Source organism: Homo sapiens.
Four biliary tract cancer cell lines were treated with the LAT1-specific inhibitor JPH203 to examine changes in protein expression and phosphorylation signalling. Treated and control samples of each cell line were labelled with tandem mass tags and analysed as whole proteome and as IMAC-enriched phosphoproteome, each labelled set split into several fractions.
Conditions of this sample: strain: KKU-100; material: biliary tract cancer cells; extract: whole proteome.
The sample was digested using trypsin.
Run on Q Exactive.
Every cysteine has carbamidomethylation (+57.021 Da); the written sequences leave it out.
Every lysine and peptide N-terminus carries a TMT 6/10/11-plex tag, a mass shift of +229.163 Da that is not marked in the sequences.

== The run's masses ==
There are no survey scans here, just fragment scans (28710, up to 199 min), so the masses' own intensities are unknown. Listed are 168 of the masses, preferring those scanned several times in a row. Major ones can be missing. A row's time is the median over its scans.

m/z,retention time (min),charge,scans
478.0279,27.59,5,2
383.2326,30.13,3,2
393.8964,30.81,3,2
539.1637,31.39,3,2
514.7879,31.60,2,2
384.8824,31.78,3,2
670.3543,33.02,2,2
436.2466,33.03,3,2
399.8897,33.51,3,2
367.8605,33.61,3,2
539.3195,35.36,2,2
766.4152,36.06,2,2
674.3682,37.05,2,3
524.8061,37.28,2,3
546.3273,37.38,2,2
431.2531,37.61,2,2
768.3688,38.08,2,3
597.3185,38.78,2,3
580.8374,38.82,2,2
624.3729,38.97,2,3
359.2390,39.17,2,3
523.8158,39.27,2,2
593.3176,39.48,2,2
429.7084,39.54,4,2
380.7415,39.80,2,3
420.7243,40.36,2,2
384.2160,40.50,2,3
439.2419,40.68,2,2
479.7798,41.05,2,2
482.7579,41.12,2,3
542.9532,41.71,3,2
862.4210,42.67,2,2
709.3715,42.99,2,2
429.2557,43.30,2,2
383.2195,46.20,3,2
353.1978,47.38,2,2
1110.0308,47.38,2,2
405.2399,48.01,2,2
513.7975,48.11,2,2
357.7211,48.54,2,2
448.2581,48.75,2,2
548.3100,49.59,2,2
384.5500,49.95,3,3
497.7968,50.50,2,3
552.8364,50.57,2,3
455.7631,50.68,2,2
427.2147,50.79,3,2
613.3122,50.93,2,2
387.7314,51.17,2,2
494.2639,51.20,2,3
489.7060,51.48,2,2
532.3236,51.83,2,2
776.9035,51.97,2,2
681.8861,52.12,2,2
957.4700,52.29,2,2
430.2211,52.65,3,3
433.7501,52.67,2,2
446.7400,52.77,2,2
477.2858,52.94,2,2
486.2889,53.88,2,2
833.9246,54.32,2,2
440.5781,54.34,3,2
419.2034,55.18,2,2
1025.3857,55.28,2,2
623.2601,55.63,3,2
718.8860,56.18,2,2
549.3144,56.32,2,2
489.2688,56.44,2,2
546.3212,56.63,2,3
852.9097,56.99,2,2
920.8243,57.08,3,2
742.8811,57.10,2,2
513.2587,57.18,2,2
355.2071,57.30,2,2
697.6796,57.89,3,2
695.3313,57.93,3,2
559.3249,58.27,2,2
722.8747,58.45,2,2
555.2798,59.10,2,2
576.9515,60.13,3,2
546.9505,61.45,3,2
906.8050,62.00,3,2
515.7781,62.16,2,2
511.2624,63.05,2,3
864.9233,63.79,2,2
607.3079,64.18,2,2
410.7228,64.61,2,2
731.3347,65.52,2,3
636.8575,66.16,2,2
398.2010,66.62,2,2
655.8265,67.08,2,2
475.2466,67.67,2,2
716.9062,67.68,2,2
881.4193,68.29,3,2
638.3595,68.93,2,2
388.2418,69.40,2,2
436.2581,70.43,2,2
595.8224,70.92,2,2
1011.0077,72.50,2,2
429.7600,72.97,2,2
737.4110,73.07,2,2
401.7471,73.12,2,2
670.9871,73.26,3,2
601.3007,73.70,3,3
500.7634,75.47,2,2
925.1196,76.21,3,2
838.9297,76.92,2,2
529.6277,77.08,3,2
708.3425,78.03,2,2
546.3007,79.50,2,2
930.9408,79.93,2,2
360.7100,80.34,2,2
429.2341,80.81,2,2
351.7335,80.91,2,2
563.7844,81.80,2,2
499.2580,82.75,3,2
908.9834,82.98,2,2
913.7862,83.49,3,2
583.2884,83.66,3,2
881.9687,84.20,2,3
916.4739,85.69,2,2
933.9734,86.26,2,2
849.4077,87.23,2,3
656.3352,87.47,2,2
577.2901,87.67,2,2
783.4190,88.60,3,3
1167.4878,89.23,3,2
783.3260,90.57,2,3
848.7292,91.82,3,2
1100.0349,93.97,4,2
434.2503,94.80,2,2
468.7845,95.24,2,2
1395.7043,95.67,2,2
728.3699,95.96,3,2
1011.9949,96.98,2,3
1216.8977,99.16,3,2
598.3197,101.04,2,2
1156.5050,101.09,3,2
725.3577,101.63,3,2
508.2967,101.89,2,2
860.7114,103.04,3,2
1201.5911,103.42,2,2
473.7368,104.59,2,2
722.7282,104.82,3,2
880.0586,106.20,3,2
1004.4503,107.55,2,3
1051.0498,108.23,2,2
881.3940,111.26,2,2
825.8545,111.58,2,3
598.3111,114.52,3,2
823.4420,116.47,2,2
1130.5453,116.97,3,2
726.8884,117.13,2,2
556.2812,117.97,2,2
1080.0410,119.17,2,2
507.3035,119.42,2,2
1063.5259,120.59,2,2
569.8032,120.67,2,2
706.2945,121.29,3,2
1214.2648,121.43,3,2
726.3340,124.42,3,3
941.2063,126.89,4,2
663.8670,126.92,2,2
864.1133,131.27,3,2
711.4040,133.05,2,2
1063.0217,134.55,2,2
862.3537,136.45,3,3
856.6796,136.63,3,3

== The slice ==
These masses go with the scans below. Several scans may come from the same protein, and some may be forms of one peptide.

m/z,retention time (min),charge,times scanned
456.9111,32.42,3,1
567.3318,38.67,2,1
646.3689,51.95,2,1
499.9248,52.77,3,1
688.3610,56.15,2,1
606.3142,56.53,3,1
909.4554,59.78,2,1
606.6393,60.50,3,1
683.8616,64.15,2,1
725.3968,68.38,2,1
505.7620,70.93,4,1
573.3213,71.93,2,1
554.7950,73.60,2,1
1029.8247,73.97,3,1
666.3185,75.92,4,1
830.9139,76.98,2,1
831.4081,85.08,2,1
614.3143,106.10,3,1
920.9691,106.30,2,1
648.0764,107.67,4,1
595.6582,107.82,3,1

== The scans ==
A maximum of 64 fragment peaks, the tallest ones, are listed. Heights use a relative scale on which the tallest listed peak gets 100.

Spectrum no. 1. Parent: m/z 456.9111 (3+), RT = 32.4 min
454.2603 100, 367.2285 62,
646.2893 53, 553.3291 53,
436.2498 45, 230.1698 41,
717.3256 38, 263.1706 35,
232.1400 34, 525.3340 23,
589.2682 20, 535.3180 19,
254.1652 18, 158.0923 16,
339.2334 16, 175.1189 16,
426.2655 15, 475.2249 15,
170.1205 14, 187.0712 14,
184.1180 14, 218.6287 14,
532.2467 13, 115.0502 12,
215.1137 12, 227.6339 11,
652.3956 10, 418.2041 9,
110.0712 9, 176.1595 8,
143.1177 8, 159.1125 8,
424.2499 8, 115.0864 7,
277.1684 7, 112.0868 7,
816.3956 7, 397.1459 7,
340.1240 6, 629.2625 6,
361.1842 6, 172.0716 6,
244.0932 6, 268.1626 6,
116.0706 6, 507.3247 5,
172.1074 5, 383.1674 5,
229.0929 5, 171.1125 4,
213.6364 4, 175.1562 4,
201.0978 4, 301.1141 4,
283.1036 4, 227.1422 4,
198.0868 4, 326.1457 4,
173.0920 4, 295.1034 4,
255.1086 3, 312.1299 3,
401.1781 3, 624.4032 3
First choice: HSVVAGGGGGEGR
How sure: confident
Annotation:
imm. H: 110.0712
imm. R-NH3: 112.0868
int. GG: 115.0502
int. VA-CO: 143.1177
y1-NH3: 158.0923
int. VA: 171.1125
int. GGG: 172.0716
y1: 175.1189
b1²⁺: 184.1180
int. GE: 187.0712
y2-NH3: 215.1137
b2-H2O²⁺: 218.6287
b2²⁺: 227.6339
int. GGGG: 229.0929
tag ion: 230.1698
y2: 232.1400
int. GGE: 244.0932
b3-H2O²⁺: 268.1626
b3²⁺: 277.1684
int. GGGE: 301.1141
a1: 339.2334
y3: 361.1842
b1: 367.2285
y4-NH3: 401.1781
y4: 418.2041
a2: 426.2655
b2-H2O: 436.2498
b2: 454.2603
y5: 475.2249
a3: 525.3340
y6: 532.2467
b3-H2O: 535.3180
b3: 553.3291
y7: 589.2682
a4: 624.4032
y8-NH3: 629.2625
y8: 646.2893
b4: 652.3956
y9: 717.3256
y10: 816.3956

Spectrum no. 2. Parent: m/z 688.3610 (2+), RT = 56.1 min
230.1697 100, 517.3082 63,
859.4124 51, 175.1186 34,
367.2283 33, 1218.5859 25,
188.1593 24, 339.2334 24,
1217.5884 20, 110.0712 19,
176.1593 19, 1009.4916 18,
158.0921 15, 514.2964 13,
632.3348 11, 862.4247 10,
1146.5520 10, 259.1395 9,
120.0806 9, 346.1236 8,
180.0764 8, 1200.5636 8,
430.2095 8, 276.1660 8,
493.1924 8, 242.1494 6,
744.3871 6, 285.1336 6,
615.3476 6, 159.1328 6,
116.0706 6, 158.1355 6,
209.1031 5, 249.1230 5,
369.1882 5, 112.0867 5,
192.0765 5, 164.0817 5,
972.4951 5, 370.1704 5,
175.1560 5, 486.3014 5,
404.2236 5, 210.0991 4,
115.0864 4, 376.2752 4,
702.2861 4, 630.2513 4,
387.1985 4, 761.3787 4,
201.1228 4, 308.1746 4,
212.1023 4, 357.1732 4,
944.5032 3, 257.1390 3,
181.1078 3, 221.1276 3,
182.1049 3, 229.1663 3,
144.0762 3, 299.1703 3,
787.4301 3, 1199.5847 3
First choice: HFTEDIQTR
How sure: confident
Annotation:
imm. H: 110.0712
imm. R-NH3: 112.0867
imm. F: 120.0806
y1-NH3: 158.0921
y1: 175.1186
int. FT-CO: 221.1276
tag ion: 230.1697
int. IQ: 242.1494
int. FT: 249.1230
y2-NH3: 259.1395
y2: 276.1660
a1: 339.2334
int. TED: 346.1236
int. DIQ: 357.1732
b1: 367.2283
y3-NH3: 387.1985
y3: 404.2236
b5²⁺: 430.2095
a2: 486.3014
int. FTED: 493.1924
b2: 514.2964
y4: 517.3082
b3: 615.3476
y5: 632.3348
b4: 744.3871
y6: 761.3787
b5: 859.4124
y7: 862.4247
a6: 944.5032
b6: 972.4951
y8: 1009.4916

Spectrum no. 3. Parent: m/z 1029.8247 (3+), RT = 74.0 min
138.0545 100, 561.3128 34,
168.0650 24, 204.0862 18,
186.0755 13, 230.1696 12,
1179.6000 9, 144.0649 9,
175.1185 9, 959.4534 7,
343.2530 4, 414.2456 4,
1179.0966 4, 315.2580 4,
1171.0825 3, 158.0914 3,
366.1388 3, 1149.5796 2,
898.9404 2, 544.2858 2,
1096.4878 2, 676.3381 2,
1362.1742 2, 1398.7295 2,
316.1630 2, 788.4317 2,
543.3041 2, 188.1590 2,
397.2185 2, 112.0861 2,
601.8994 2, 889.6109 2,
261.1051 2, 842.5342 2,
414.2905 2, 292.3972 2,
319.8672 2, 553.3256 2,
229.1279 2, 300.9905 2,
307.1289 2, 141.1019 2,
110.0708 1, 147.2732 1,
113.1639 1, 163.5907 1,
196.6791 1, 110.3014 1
First choice: LAGTESPVREEPGEDFPAAR with O-linked sugar of composition HexNAc2Hex2 (+730.264 Da); the site is not settled
How sure: probable
Annotation:
imm. R-NH3: 112.0861
ox HexNAc fragment: 138.0545
ox HexNAc fragment: 144.0649
y1-NH3: 158.0914
ox HexNAc-2H2O: 168.0650
y1: 175.1185
ox HexNAc-H2O: 186.0755
ox HexNAc: 204.0862
y2-NH3: 229.1279
tag ion: 230.1696
a1: 315.2580
int. FPA: 316.1630
b1: 343.2530
ox HexHexNAc: 366.1388
y4-NH3: 397.2185
y4: 414.2456
b2: 414.2905
y5-NH3: 544.2858
y5: 561.3128
y6: 676.3381
b6: 788.4317
b15²⁺: 898.9404
y9: 959.4534
Y0²⁺: 1179.0966
Y0²⁺+i: 1179.6000
b11: 1398.7295

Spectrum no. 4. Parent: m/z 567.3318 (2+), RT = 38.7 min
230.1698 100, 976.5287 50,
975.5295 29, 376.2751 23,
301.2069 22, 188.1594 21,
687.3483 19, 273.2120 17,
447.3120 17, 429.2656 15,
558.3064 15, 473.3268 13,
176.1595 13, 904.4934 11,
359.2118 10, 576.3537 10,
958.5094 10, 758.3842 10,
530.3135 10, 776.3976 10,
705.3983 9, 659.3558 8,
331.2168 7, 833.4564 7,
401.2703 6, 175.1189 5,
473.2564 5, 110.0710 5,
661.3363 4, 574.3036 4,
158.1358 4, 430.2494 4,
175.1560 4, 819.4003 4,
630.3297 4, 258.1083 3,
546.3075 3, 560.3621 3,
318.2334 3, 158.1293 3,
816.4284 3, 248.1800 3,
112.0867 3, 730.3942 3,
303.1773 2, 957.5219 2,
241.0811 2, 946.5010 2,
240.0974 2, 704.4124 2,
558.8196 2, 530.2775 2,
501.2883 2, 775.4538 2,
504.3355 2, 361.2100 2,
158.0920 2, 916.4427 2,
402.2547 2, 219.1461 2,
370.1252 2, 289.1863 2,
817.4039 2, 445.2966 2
First choice: AAGEEAK
How sure: probable
Annotation:
tag ion: 230.1698
int. AGE-H2O: 240.0974
int. AGE: 258.1083
a1: 273.2120
b1: 301.2069
y1: 376.2751
a3: 401.2703
b3: 429.2656
y2: 447.3120
a4: 530.3135
b4: 558.3064
precursor-NH3²⁺: 558.8196
y3: 576.3537
a5: 659.3558
b5: 687.3483
y4: 705.3983
a6: 730.3942
b6: 758.3842
y6-NH3: 816.4284
y6: 833.4564

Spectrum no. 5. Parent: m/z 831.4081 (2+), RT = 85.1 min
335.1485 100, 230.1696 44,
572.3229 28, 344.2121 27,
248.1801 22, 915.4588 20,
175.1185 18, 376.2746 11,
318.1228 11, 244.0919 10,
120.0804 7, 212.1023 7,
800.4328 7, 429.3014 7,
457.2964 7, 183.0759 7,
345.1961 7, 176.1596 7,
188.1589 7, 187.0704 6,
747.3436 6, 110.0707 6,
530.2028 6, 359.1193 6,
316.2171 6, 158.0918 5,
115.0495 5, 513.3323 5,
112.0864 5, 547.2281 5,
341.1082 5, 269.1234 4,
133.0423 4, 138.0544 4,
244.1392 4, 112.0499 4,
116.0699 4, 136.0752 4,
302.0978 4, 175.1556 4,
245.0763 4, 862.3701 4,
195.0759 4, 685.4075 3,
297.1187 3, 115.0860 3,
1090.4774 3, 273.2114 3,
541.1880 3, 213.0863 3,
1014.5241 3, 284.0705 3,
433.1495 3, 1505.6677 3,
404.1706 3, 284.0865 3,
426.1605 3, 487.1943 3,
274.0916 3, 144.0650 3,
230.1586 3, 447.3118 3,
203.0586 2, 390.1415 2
First choice: NIDIN(deam)DVTPN(deam)CR
How sure: probable
Annotation:
imm. R-NH3: 112.0864
imm. C(cam): 133.0423
y1-NH3: 158.0918
y1: 175.1185
int. PN(deam): 213.0863
tag ion: 230.1696
a1: 316.2171
y2-NH3: 318.1228
y2: 335.1485
b1: 344.2121
a2: 429.3014
y3-NH3: 433.1495
b2: 457.2964
y4-NH3: 530.2028
y4: 547.2281
b3: 572.3229
b4: 685.4075
y6: 747.3436
b5: 800.4328
y7: 862.3701
b6: 915.4588
b7: 1014.5241
y9: 1090.4774

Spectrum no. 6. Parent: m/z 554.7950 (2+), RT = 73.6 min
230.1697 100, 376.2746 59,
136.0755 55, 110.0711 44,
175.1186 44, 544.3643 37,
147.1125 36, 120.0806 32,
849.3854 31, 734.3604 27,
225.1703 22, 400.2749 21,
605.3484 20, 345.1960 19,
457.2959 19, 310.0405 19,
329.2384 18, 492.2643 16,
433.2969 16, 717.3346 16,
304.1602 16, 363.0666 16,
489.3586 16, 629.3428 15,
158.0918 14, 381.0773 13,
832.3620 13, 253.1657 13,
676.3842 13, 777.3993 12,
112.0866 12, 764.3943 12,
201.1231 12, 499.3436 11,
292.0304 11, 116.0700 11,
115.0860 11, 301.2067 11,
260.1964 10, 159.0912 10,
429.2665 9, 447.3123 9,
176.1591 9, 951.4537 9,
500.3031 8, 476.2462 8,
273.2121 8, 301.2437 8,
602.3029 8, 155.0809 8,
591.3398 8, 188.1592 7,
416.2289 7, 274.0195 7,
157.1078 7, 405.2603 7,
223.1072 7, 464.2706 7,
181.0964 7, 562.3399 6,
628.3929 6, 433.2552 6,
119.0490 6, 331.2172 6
First choice: DFLAEER
How sure: confident
Annotation:
imm. R-NH3: 112.0866
imm. F: 120.0806
y1-H2O: 157.1078
y1-NH3: 158.0918
y1: 175.1186
tag ion: 230.1697
y2: 304.1602
b1: 345.1960
a2: 464.2706
b2: 492.2643
b3: 605.3484
b4: 676.3842
y6: 764.3943

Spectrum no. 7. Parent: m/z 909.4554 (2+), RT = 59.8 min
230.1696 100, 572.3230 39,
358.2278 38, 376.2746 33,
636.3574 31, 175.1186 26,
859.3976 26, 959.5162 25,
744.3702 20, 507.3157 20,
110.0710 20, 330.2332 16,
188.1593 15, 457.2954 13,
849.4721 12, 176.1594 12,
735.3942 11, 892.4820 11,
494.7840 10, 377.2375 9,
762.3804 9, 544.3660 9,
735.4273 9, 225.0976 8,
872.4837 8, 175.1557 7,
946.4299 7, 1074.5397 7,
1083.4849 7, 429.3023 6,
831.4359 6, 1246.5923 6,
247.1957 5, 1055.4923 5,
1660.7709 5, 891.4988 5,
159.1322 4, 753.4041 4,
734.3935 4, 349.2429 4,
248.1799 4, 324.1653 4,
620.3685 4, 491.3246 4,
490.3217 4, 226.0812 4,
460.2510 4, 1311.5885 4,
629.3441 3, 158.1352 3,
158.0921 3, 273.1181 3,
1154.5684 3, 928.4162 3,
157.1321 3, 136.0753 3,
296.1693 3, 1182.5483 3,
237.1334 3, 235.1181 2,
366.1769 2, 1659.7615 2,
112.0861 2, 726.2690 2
First choice: QVDGDN(deam)SHVEMK
How sure: confident
Annotation:
imm. H: 110.0710
int. SH: 225.0976
tag ion: 230.1696
int. HV: 237.1334
int. SHV: 324.1653
a1: 330.2332
b1: 358.2278
int. HVE: 366.1769
y1: 376.2746
a2: 429.3023
b2: 457.2954
y2: 507.3157
b3: 572.3230
b4: 629.3441
y3: 636.3574
y4: 735.4273
b5: 744.3702
b6: 859.3976
y5: 872.4837
b7-H2O: 928.4162
b7: 946.4299
y6: 959.5162
a8: 1055.4923
y7: 1074.5397
b8: 1083.4849
a9: 1154.5684
b9: 1182.5483
y9: 1246.5923
b10: 1311.5885

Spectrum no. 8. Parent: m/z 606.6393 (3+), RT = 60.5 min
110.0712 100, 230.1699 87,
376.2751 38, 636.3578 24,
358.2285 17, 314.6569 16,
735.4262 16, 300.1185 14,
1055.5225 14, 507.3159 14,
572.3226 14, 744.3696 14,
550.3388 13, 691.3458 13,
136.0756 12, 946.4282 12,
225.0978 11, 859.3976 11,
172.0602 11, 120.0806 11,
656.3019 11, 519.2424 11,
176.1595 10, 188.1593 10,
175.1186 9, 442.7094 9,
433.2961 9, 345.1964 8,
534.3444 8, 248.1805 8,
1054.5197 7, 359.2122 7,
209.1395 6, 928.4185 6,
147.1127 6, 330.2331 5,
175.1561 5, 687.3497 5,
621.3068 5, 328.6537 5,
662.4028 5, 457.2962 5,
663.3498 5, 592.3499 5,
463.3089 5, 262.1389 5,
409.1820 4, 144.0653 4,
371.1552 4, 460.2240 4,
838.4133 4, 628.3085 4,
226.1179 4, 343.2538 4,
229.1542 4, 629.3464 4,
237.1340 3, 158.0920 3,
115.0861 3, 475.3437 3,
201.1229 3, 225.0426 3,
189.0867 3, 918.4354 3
The same neutral mass as scan 7, at another charge. Shared peaks include that scan's b4, b5, b6, b7, y1, y2, y3 and y4.
First choice: QVDGDN(deam)SHVEMK
How sure: confident
Annotation:
imm. H: 110.0712
int. HV-CO: 209.1395
int. SH: 225.0978
tag ion: 230.1699
int. HV: 237.1340
a1: 330.2331
b1: 358.2285
y4-H2O²⁺: 359.2122
y1: 376.2751
b2: 457.2962
y2: 507.3159
b3: 572.3226
b4: 629.3464
y3: 636.3578
b10²⁺: 656.3019
y4: 735.4262
b5: 744.3696
b6: 859.3976
a7: 918.4354
b7-H2O: 928.4185
b7: 946.4282

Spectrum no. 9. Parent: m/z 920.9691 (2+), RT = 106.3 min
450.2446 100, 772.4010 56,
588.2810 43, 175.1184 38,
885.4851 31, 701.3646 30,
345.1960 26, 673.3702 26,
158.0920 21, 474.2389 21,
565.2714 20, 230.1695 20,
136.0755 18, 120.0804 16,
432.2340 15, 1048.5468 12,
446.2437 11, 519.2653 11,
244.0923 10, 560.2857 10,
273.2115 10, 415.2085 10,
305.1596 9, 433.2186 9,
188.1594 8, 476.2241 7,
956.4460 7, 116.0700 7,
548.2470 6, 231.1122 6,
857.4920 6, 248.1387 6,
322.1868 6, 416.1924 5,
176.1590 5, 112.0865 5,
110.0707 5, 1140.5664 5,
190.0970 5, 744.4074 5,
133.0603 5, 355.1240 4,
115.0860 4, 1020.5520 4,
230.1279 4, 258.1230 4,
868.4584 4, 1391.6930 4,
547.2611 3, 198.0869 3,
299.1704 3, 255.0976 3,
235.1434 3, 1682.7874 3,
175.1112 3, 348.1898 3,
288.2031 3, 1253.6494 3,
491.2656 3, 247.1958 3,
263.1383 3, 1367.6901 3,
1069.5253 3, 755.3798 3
First choice: DENLALYVEN(deam)QFR
How sure: confident
Annotation:
imm. R-NH3: 112.0865
imm. F: 120.0804
imm. Y: 136.0755
y1-NH3: 158.0920
y1: 175.1184
tag ion: 230.1695
int. YV-CO: 235.1434
int. EN: 244.0923
int. YV: 263.1383
int. NLA: 299.1704
y2-NH3: 305.1596
y2: 322.1868
b1: 345.1960
int. ALY: 348.1898
y3-H2O: 432.2340
y3-NH3: 433.2186
a2: 446.2437
y3: 450.2446
b2: 474.2389
y4-H2O: 547.2611
y4-NH3: 548.2470
a3: 560.2857
y4: 565.2714
b3: 588.2810
a4: 673.3702
b4: 701.3646
a5: 744.4074
b5-NH3: 755.3798
b5: 772.4010
a6: 857.4920
b6-NH3: 868.4584
b6: 885.4851
y7: 956.4460
a7: 1020.5520
b7: 1048.5468
y8: 1069.5253
y9: 1140.5664
y10: 1253.6494
y11: 1367.6901
b10: 1391.6930

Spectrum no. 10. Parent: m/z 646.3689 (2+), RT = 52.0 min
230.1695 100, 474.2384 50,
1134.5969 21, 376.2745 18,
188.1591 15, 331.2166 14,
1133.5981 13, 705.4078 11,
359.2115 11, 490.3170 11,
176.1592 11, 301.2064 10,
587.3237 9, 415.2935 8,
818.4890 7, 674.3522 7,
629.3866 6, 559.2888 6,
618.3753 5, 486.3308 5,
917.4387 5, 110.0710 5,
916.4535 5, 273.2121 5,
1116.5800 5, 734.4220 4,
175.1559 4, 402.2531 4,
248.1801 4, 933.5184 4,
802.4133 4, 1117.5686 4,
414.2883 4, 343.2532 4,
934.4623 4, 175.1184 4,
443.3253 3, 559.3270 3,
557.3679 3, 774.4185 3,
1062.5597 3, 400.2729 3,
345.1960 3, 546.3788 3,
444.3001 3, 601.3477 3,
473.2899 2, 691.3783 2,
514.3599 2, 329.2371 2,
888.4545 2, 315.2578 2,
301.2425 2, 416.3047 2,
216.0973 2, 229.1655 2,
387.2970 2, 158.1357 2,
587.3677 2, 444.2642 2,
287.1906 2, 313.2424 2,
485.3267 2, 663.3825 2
First choice: EDISQNK
How sure: confident
Annotation:
tag ion: 230.1695
a1: 331.2166
b1: 359.2115
y1: 376.2745
y2-NH3: 473.2899
b2: 474.2384
y2: 490.3170
a3: 559.3270
b3: 587.3237
y3-NH3: 601.3477
y3: 618.3753
b4: 674.3522
y4: 705.4078
a5: 774.4185
b5: 802.4133
y5: 818.4890
a6: 888.4545
b6: 916.4535
y6: 933.5184

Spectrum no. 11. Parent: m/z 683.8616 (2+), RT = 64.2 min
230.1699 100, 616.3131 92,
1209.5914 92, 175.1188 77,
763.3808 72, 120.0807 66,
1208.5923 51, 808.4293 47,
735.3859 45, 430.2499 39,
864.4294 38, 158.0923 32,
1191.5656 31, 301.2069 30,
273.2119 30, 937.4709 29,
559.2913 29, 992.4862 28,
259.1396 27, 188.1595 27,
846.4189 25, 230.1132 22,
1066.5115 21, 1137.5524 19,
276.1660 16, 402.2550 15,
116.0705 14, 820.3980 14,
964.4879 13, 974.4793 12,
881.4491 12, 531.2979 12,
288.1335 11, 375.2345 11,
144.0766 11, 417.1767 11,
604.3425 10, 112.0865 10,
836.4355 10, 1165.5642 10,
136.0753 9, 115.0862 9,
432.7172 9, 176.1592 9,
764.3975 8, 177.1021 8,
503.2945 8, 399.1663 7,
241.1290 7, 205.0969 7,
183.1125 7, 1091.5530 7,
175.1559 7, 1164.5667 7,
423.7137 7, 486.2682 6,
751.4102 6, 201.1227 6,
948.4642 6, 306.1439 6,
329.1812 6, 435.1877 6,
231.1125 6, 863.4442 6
First choice: AEEGFTQVTR
How sure: confident
Annotation:
imm. R-NH3: 112.0865
imm. F: 120.0807
y1-NH3: 158.0923
y1: 175.1188
int. GF-CO: 177.1021
int. VT-H2O: 183.1125
int. VT: 201.1227
int. GF: 205.0969
int. TQ: 230.1132
tag ion: 230.1699
y2-NH3: 259.1396
a1: 273.2119
y2: 276.1660
int. GFT-H2O: 288.1335
b1: 301.2069
int. GFT: 306.1439
int. TQV: 329.1812
y3: 375.2345
a2: 402.2550
b2: 430.2499
int. EGFT: 435.1877
y4-NH3: 486.2682
y4: 503.2945
a3: 531.2979
b3: 559.2913
y5: 604.3425
b4: 616.3131
a5: 735.3859
y6: 751.4102
b5: 763.3808
y7: 808.4293
a6: 836.4355
b6-H2O: 846.4189
b6: 864.4294
y8: 937.4709
a7: 964.4879
b7-H2O: 974.4793
b7: 992.4862
y9: 1066.5115
b8: 1091.5530

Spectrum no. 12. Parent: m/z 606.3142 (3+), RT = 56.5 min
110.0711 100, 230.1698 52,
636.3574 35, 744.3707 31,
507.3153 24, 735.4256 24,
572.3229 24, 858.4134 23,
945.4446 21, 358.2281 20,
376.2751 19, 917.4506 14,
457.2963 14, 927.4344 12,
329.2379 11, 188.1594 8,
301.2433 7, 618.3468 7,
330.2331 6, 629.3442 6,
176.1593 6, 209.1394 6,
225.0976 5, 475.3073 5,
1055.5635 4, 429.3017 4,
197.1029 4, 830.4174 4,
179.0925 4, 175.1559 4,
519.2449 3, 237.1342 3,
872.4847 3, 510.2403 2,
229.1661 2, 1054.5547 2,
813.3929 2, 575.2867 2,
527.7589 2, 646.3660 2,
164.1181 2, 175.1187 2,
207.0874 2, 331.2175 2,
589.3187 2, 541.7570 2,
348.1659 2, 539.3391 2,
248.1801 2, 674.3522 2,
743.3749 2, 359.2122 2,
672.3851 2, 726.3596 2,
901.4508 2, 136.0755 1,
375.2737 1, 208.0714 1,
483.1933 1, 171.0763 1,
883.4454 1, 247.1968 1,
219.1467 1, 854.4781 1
Against scan 8, this peptide measures about 0.98 Da lighter. Shared peaks include scan 8's b2, b3, b4, b5, y1, y2, y3 and y4. Moved by the same mass: scan 8's b6 to 858.4134, b7 to 945.4446.
First choice: QVDGDNSHVEMK
How sure: confident
Annotation:
imm. H: 110.0711
int. SH-CO: 197.1029
int. SH-H2O: 207.0874
int. HV-CO: 209.1394
int. SH: 225.0976
tag ion: 230.1698
int. HV: 237.1342
a1: 330.2331
b1: 358.2281
y4-H2O²⁺: 359.2122
y1: 376.2751
a2: 429.3017
b2: 457.2963
y2: 507.3153
b8²⁺: 541.7570
b3: 572.3229
y3-H2O: 618.3468
b4: 629.3442
y3: 636.3574
b5-H2O: 726.3596
y4: 735.4256
b5: 744.3707
a6: 830.4174
y5-H2O: 854.4781
b6: 858.4134
y5: 872.4847
a7: 917.4506
b7-H2O: 927.4344
b7: 945.4446

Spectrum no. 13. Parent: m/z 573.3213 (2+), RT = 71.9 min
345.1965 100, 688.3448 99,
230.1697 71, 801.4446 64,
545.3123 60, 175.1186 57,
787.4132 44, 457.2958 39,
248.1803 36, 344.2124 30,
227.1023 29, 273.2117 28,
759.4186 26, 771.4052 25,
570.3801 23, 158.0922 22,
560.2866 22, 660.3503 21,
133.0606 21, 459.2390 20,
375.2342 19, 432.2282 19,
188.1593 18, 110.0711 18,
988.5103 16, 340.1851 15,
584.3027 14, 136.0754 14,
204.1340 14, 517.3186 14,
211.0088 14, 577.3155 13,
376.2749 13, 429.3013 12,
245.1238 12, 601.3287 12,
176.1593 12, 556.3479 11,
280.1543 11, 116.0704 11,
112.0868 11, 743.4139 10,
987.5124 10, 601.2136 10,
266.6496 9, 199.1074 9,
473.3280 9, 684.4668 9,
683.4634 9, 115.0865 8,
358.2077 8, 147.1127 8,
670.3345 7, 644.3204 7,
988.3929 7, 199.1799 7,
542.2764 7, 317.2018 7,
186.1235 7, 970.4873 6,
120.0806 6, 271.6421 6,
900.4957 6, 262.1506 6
First choice: N(deam)SLPELSR
How sure: confident
Annotation:
imm. R-NH3: 112.0868
y1-NH3: 158.0922
y1: 175.1186
tag ion: 230.1697
y2-NH3: 245.1238
y2: 262.1506
a1: 317.2018
int. LPE: 340.1851
b1: 345.1965
y3-NH3: 358.2077
y3: 375.2342
b2: 432.2282
a3: 517.3186
b3: 545.3123
y5-NH3: 584.3027
y5: 601.3287
a5: 743.4139
b5: 771.4052
y7: 801.4446

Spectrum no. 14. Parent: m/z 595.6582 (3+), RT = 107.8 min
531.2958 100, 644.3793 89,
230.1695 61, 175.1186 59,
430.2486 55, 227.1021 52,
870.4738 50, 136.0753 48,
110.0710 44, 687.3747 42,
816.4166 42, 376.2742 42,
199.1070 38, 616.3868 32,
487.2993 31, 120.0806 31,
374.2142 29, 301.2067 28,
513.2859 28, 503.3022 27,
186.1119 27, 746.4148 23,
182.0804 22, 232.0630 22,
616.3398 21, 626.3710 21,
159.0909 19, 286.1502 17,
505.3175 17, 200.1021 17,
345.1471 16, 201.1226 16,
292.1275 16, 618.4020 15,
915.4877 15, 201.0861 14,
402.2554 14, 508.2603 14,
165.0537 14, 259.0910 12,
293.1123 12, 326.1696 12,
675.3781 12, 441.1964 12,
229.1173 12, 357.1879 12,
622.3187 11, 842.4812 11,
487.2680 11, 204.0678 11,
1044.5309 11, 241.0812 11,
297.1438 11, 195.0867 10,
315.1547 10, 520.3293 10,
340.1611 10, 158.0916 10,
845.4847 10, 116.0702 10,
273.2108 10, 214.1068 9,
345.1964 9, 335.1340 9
First choice: AETLPEVEAELAQR
How sure: confident
Annotation:
y1-NH3: 158.0916
y1: 175.1186
int. PE-CO: 199.1070
int. AQ: 200.1021
int. EA: 201.0861
int. EV-CO: 201.1226
int. PE: 227.1021
int. EV: 229.1173
tag ion: 230.1695
a1: 273.2108
y2-NH3: 286.1502
b1: 301.2067
int. PEV: 326.1696
y3-NH3: 357.1879
y3: 374.2142
a2: 402.2554
b2: 430.2486
y4: 487.2993
a3: 503.3022
b3-H2O: 513.2859
b3: 531.2958
y5: 616.3398
a4: 616.3868
b4-H2O: 626.3710
b4: 644.3793
y6: 687.3747
y7: 816.4166
a6: 842.4812
b6: 870.4738
y8: 915.4877
y9: 1044.5309

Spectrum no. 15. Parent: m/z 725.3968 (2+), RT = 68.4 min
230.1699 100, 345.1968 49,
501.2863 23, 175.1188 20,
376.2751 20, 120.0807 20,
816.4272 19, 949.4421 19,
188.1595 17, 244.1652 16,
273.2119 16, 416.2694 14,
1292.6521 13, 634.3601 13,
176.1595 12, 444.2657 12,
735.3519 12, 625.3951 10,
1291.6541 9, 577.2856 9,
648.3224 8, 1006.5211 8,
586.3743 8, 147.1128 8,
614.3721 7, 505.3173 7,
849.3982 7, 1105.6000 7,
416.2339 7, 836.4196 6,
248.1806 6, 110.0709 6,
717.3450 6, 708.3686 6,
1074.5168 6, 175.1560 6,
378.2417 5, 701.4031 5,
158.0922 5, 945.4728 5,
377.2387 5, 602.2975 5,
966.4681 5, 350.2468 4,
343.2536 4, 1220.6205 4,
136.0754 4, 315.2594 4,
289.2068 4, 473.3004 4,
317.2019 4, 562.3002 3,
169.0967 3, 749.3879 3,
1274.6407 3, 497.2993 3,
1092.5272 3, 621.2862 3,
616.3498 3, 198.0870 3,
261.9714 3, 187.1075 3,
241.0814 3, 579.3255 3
First choice: DVGLSDEEK
How sure: confident
Annotation:
tag ion: 230.1699
a1: 317.2019
b1: 345.1968
y1: 376.2751
a2: 416.2694
b2: 444.2657
b3: 501.2863
y2: 505.3173
a4: 586.3743
b4: 614.3721
y3-H2O: 616.3498
y3: 634.3601
b5: 701.4031
y4: 749.3879
b6: 816.4272
y5: 836.4196
b7: 945.4728
y7: 1006.5211
b8: 1074.5168
y8: 1105.6000

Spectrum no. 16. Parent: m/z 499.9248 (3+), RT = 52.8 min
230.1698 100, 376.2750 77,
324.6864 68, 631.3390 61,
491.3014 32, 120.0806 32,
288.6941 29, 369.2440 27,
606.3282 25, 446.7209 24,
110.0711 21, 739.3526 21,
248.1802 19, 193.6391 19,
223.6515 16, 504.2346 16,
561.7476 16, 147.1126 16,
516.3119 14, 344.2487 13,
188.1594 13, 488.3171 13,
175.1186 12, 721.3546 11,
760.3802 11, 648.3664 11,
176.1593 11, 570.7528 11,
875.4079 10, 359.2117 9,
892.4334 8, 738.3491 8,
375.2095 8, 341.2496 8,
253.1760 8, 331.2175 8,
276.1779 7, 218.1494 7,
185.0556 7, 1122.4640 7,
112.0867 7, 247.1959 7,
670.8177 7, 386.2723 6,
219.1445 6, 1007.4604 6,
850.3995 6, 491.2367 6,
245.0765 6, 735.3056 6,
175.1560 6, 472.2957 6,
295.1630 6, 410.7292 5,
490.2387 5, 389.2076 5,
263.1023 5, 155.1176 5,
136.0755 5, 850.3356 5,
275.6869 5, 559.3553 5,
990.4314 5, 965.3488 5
First choice: RFDEDDDK
How sure: confident
Annotation:
imm. R-NH3: 112.0867
imm. F: 120.0806
b1²⁺: 193.6391
tag ion: 230.1698
int. DE: 245.0765
int. FD: 263.1023
b3²⁺: 324.6864
y1: 376.2750
b1: 386.2723
b4²⁺: 389.2076
b5²⁺: 446.7209
y2: 491.3014
b6²⁺: 504.2346
b2-NH3: 516.3119
b7²⁺: 561.7476
y3: 606.3282
b3-NH3: 631.3390
b3: 648.3664
y4: 721.3546
b4-NH3: 760.3802
y5: 850.3995
b5-NH3: 875.4079
b5: 892.4334
b6-NH3: 990.4314
b6: 1007.4604

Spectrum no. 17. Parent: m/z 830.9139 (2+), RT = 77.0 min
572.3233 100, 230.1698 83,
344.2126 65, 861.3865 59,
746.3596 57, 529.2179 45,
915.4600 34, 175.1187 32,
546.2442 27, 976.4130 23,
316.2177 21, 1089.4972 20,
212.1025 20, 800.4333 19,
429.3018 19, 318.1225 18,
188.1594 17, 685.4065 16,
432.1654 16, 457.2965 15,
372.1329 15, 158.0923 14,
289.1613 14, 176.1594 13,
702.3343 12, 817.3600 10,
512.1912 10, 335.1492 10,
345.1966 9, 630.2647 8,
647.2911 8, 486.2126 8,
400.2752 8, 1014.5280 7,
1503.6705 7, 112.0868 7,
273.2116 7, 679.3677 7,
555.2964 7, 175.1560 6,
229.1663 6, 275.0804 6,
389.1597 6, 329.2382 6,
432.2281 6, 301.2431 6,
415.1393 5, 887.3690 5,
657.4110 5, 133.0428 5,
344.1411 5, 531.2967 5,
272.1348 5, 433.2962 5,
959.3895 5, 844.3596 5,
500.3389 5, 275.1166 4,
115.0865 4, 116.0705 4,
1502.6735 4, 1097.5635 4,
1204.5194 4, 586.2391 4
Compared with scan 5, this peptide measures about 0.99 Da lighter. Shared peaks include that scan's b2, b3, b4, b5, b6, b7, y1 and y2. Moved by the same mass: scan 5's y4 to 546.2442, y6 to 746.3596, y7 to 861.3865, y9 to 1089.4972.
First choice: NIDIN(deam)DVTPNCR
How sure: confident
Annotation:
imm. R-NH3: 112.0868
imm. C(cam): 133.0428
y1-NH3: 158.0923
y1: 175.1187
int. PN: 212.1025
tag ion: 230.1698
int. NC: 275.0804
a1: 316.2177
y2-NH3: 318.1225
y2: 335.1492
b1: 344.2126
int. PNC: 372.1329
a2: 429.3018
y3-NH3: 432.1654
b2: 457.2965
y4-NH3: 529.2179
y4: 546.2442
b3-NH3: 555.2964
b3: 572.3233
y5-NH3: 630.2647
y5: 647.2911
a4: 657.4110
b4: 685.4065
y6: 746.3596
b5: 800.4333
y7-NH3: 844.3596
y7: 861.3865
b6: 915.4600
y8-NH3: 959.3895
y8: 976.4130
b7: 1014.5280
y9: 1089.4972
b8-H2O: 1097.5635
y10: 1204.5194

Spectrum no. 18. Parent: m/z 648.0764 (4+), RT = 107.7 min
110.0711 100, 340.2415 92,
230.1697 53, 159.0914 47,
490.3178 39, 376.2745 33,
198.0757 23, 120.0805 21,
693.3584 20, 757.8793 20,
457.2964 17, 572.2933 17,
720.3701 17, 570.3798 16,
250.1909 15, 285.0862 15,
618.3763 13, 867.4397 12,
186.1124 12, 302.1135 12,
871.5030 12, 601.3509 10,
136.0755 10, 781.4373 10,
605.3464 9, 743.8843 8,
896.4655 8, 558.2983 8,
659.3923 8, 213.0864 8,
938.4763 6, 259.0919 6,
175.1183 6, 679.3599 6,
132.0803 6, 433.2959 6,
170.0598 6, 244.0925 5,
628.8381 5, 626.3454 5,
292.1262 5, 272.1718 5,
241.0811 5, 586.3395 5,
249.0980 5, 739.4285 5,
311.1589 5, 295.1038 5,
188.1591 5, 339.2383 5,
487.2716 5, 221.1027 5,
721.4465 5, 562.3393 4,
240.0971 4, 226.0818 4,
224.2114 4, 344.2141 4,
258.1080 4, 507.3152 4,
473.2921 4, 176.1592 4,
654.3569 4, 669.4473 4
First choice: AADRLEEEIEEHAFDDNK
How sure: confident
Annotation:
imm. H: 110.0711
imm. F: 120.0805
tag ion: 230.1697
y1: 376.2745
y2-NH3: 473.2921
b3: 487.2716
y2: 490.3178
b8²⁺: 572.2933
y3: 605.3464
b4-NH3: 626.3454
b9²⁺: 628.8381
b10²⁺: 693.3584
y4: 720.3701
b5-NH3: 739.4285
b11²⁺: 757.8793
y5: 867.4397
y6: 938.4763

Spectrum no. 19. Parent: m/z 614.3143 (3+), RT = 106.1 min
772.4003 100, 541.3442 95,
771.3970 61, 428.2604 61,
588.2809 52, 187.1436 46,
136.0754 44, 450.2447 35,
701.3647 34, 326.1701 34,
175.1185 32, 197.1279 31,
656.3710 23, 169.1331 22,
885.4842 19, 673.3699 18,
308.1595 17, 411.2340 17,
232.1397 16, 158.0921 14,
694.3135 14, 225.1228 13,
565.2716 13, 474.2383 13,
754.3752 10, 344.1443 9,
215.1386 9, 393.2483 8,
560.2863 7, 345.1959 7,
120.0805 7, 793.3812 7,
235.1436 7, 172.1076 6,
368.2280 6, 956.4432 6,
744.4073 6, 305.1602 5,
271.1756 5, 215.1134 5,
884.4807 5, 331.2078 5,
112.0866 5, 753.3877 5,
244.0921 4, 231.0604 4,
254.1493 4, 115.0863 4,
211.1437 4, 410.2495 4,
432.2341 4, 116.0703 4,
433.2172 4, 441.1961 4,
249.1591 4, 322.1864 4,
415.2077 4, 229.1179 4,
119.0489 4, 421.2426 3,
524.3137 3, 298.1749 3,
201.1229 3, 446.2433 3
The same neutral mass as scan 9, at another charge and at about the same time. The peaks in common include scan 9's b4, b5, b6, y1, y2, y3, y4 and y7.
First choice: DENLALYVEN(deam)QFR
How sure: confident
Annotation:
imm. R-NH3: 112.0866
imm. F: 120.0805
imm. Y: 136.0754
y1-NH3: 158.0921
y1: 175.1185
int. VE-CO: 201.1229
int. VE: 229.1179
int. EN: 244.0921
y2-NH3: 305.1602
y2: 322.1864
int. VEN(deam): 344.1443
b1: 345.1959
y3-H2O: 432.2341
y3-NH3: 433.2172
a2: 446.2433
y3: 450.2447
b2: 474.2383
a3: 560.2863
y4: 565.2716
b3: 588.2809
a4: 673.3699
y5: 694.3135
b4: 701.3647
a5: 744.4073
b5: 772.4003
y6: 793.3812
b6: 885.4842
y7: 956.4432

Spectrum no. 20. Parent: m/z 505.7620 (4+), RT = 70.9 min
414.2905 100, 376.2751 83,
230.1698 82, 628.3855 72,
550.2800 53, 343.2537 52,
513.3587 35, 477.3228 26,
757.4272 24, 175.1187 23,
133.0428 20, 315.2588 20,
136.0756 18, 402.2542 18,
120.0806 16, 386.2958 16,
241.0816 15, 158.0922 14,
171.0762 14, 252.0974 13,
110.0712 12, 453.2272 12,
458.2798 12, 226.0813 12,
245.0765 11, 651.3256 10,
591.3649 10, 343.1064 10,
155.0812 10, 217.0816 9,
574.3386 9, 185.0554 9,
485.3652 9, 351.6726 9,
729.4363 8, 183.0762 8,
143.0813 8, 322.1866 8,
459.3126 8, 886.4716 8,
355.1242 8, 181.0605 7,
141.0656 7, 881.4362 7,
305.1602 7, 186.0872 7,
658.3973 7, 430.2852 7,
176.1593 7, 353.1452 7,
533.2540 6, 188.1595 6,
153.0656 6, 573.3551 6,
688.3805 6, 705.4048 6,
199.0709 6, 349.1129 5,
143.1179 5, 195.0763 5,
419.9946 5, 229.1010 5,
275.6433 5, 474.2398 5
First choice: LAVDEEENADNNTK
How sure: confident
Annotation:
int. NA-CO: 158.0922
int. NA: 186.0872
int. DE-CO: 217.0816
tag ion: 230.1698
int. DE: 245.0765
a1: 315.2588
b1: 343.2537
y1: 376.2751
a2: 386.2958
b2: 414.2905
y2-H2O: 459.3126
y2: 477.3228
a3: 485.3652
b3: 513.3587
y3-H2O: 573.3551
y3-NH3: 574.3386
y3: 591.3649
b4: 628.3855
y4-NH3: 688.3805
y4: 705.4048
a5: 729.4363
b5: 757.4272
b6: 886.4716

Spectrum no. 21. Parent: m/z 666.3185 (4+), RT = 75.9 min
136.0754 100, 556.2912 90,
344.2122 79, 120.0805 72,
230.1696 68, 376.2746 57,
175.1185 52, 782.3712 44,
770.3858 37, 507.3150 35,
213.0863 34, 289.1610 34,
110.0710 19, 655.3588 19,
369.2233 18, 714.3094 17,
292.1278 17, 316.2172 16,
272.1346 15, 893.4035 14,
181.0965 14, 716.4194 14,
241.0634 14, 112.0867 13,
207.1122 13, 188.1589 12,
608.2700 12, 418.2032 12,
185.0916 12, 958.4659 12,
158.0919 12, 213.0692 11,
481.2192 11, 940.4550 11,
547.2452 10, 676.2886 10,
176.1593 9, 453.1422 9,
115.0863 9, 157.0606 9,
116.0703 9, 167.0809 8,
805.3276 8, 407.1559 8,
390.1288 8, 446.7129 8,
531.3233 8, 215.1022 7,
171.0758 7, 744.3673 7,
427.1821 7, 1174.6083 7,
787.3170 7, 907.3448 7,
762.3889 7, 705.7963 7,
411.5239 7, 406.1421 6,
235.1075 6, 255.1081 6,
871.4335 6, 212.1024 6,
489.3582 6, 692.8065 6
First choice: NPDVDTSFLPDRDREEEENR
How sure: confident
Annotation:
imm. R-NH3: 112.0867
imm. F: 120.0805
y1-NH3: 158.0919
y1: 175.1185
int. PD-CO: 185.0916
int. SF-CO: 207.1122
int. PD: 213.0863
int. DV: 215.1022
tag ion: 230.1696
int. SF: 235.1075
y2-NH3: 272.1346
y2: 289.1610
a1: 316.2172
b1: 344.2122
y9³⁺: 411.5239
y3: 418.2032
int. PDVD: 427.1821
y7²⁺: 481.2192
y4: 547.2452
b3: 556.2912
y9-NH3²⁺: 608.2700
b4: 655.3588
y5: 676.2886
y11-NH3²⁺: 714.3094
b5: 770.3858
y6-H2O: 787.3170
y6: 805.3276
b6: 871.4335
b7-H2O: 940.4550
b7: 958.4659

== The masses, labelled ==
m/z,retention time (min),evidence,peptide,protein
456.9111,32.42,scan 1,HSVVAGGGGGEGR,LARP1
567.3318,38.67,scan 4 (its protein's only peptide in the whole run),AAGEEAK,AUTS2 (rests on one peptide)
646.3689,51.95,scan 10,EDISQNK,OSBPL8
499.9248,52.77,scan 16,RFDEDDDK,PPFIA1
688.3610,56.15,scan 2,HFTEDIQTR,SRPK1 (or a close relative)
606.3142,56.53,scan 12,QVDGDNSHVEMK,TFRC
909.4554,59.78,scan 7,QVDGDN(deam)SHVEMK,TFRC
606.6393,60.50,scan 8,QVDGDN(deam)SHVEMK,TFRC
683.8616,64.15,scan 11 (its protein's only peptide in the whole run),AEEGFTQVTR,PNO1 (rests on one peptide)
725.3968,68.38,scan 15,DVGLSDEEK,TMCO3
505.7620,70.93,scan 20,LAVDEEENADNNTK,TFRC
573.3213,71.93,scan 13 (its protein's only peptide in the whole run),N(deam)SLPELSR,CHORDC1 (rests on one peptide)
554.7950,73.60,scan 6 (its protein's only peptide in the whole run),DFLAEER,LPIN3 (rests on one peptide)
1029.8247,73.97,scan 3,LAGTESPVREEPGEDFPAAR with O-linked sugar of composition HexNAc2Hex2 (+730.264 Da) (unlocalised),TFRC
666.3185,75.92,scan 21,NPDVDTSFLPDRDREEEENR,FAM50A (or a close relative)
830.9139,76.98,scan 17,NIDIN(deam)DVTPNCR,PSMC5
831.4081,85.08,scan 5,NIDIN(deam)DVTPN(deam)CR,PSMC5
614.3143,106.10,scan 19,DENLALYVEN(deam)QFR,TFRC
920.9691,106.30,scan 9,DENLALYVEN(deam)QFR,TFRC
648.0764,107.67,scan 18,AADRLEEEIEEHAFDDNK,TMCO3
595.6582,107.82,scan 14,AETLPEVEAELAQR,PPFIA1 (or a close relative)

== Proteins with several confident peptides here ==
- Scans 3, 7, 8, 9, 12, 19 and 20: 4 peptides of Transferrin receptor protein 1 (TFRC, P02786). These scans cover residues 28-53, 101-120 and 162-174 of its 760 residues.
- Scans 14 and 16: 2 peptides of Liprin-alpha-1 (PPFIA1, Q13136). These scans cover residues 385-398 and 1125-1132 of its 1202 residues. 1 of the peptides could also come from a close relative.
- Scans 15 and 18: 2 peptides of Transmembrane and coiled-coil domain-containing protein 3 (TMCO3, Q6UWJ1). These scans cover residues 81-89 and 190-207 of its 677 residues.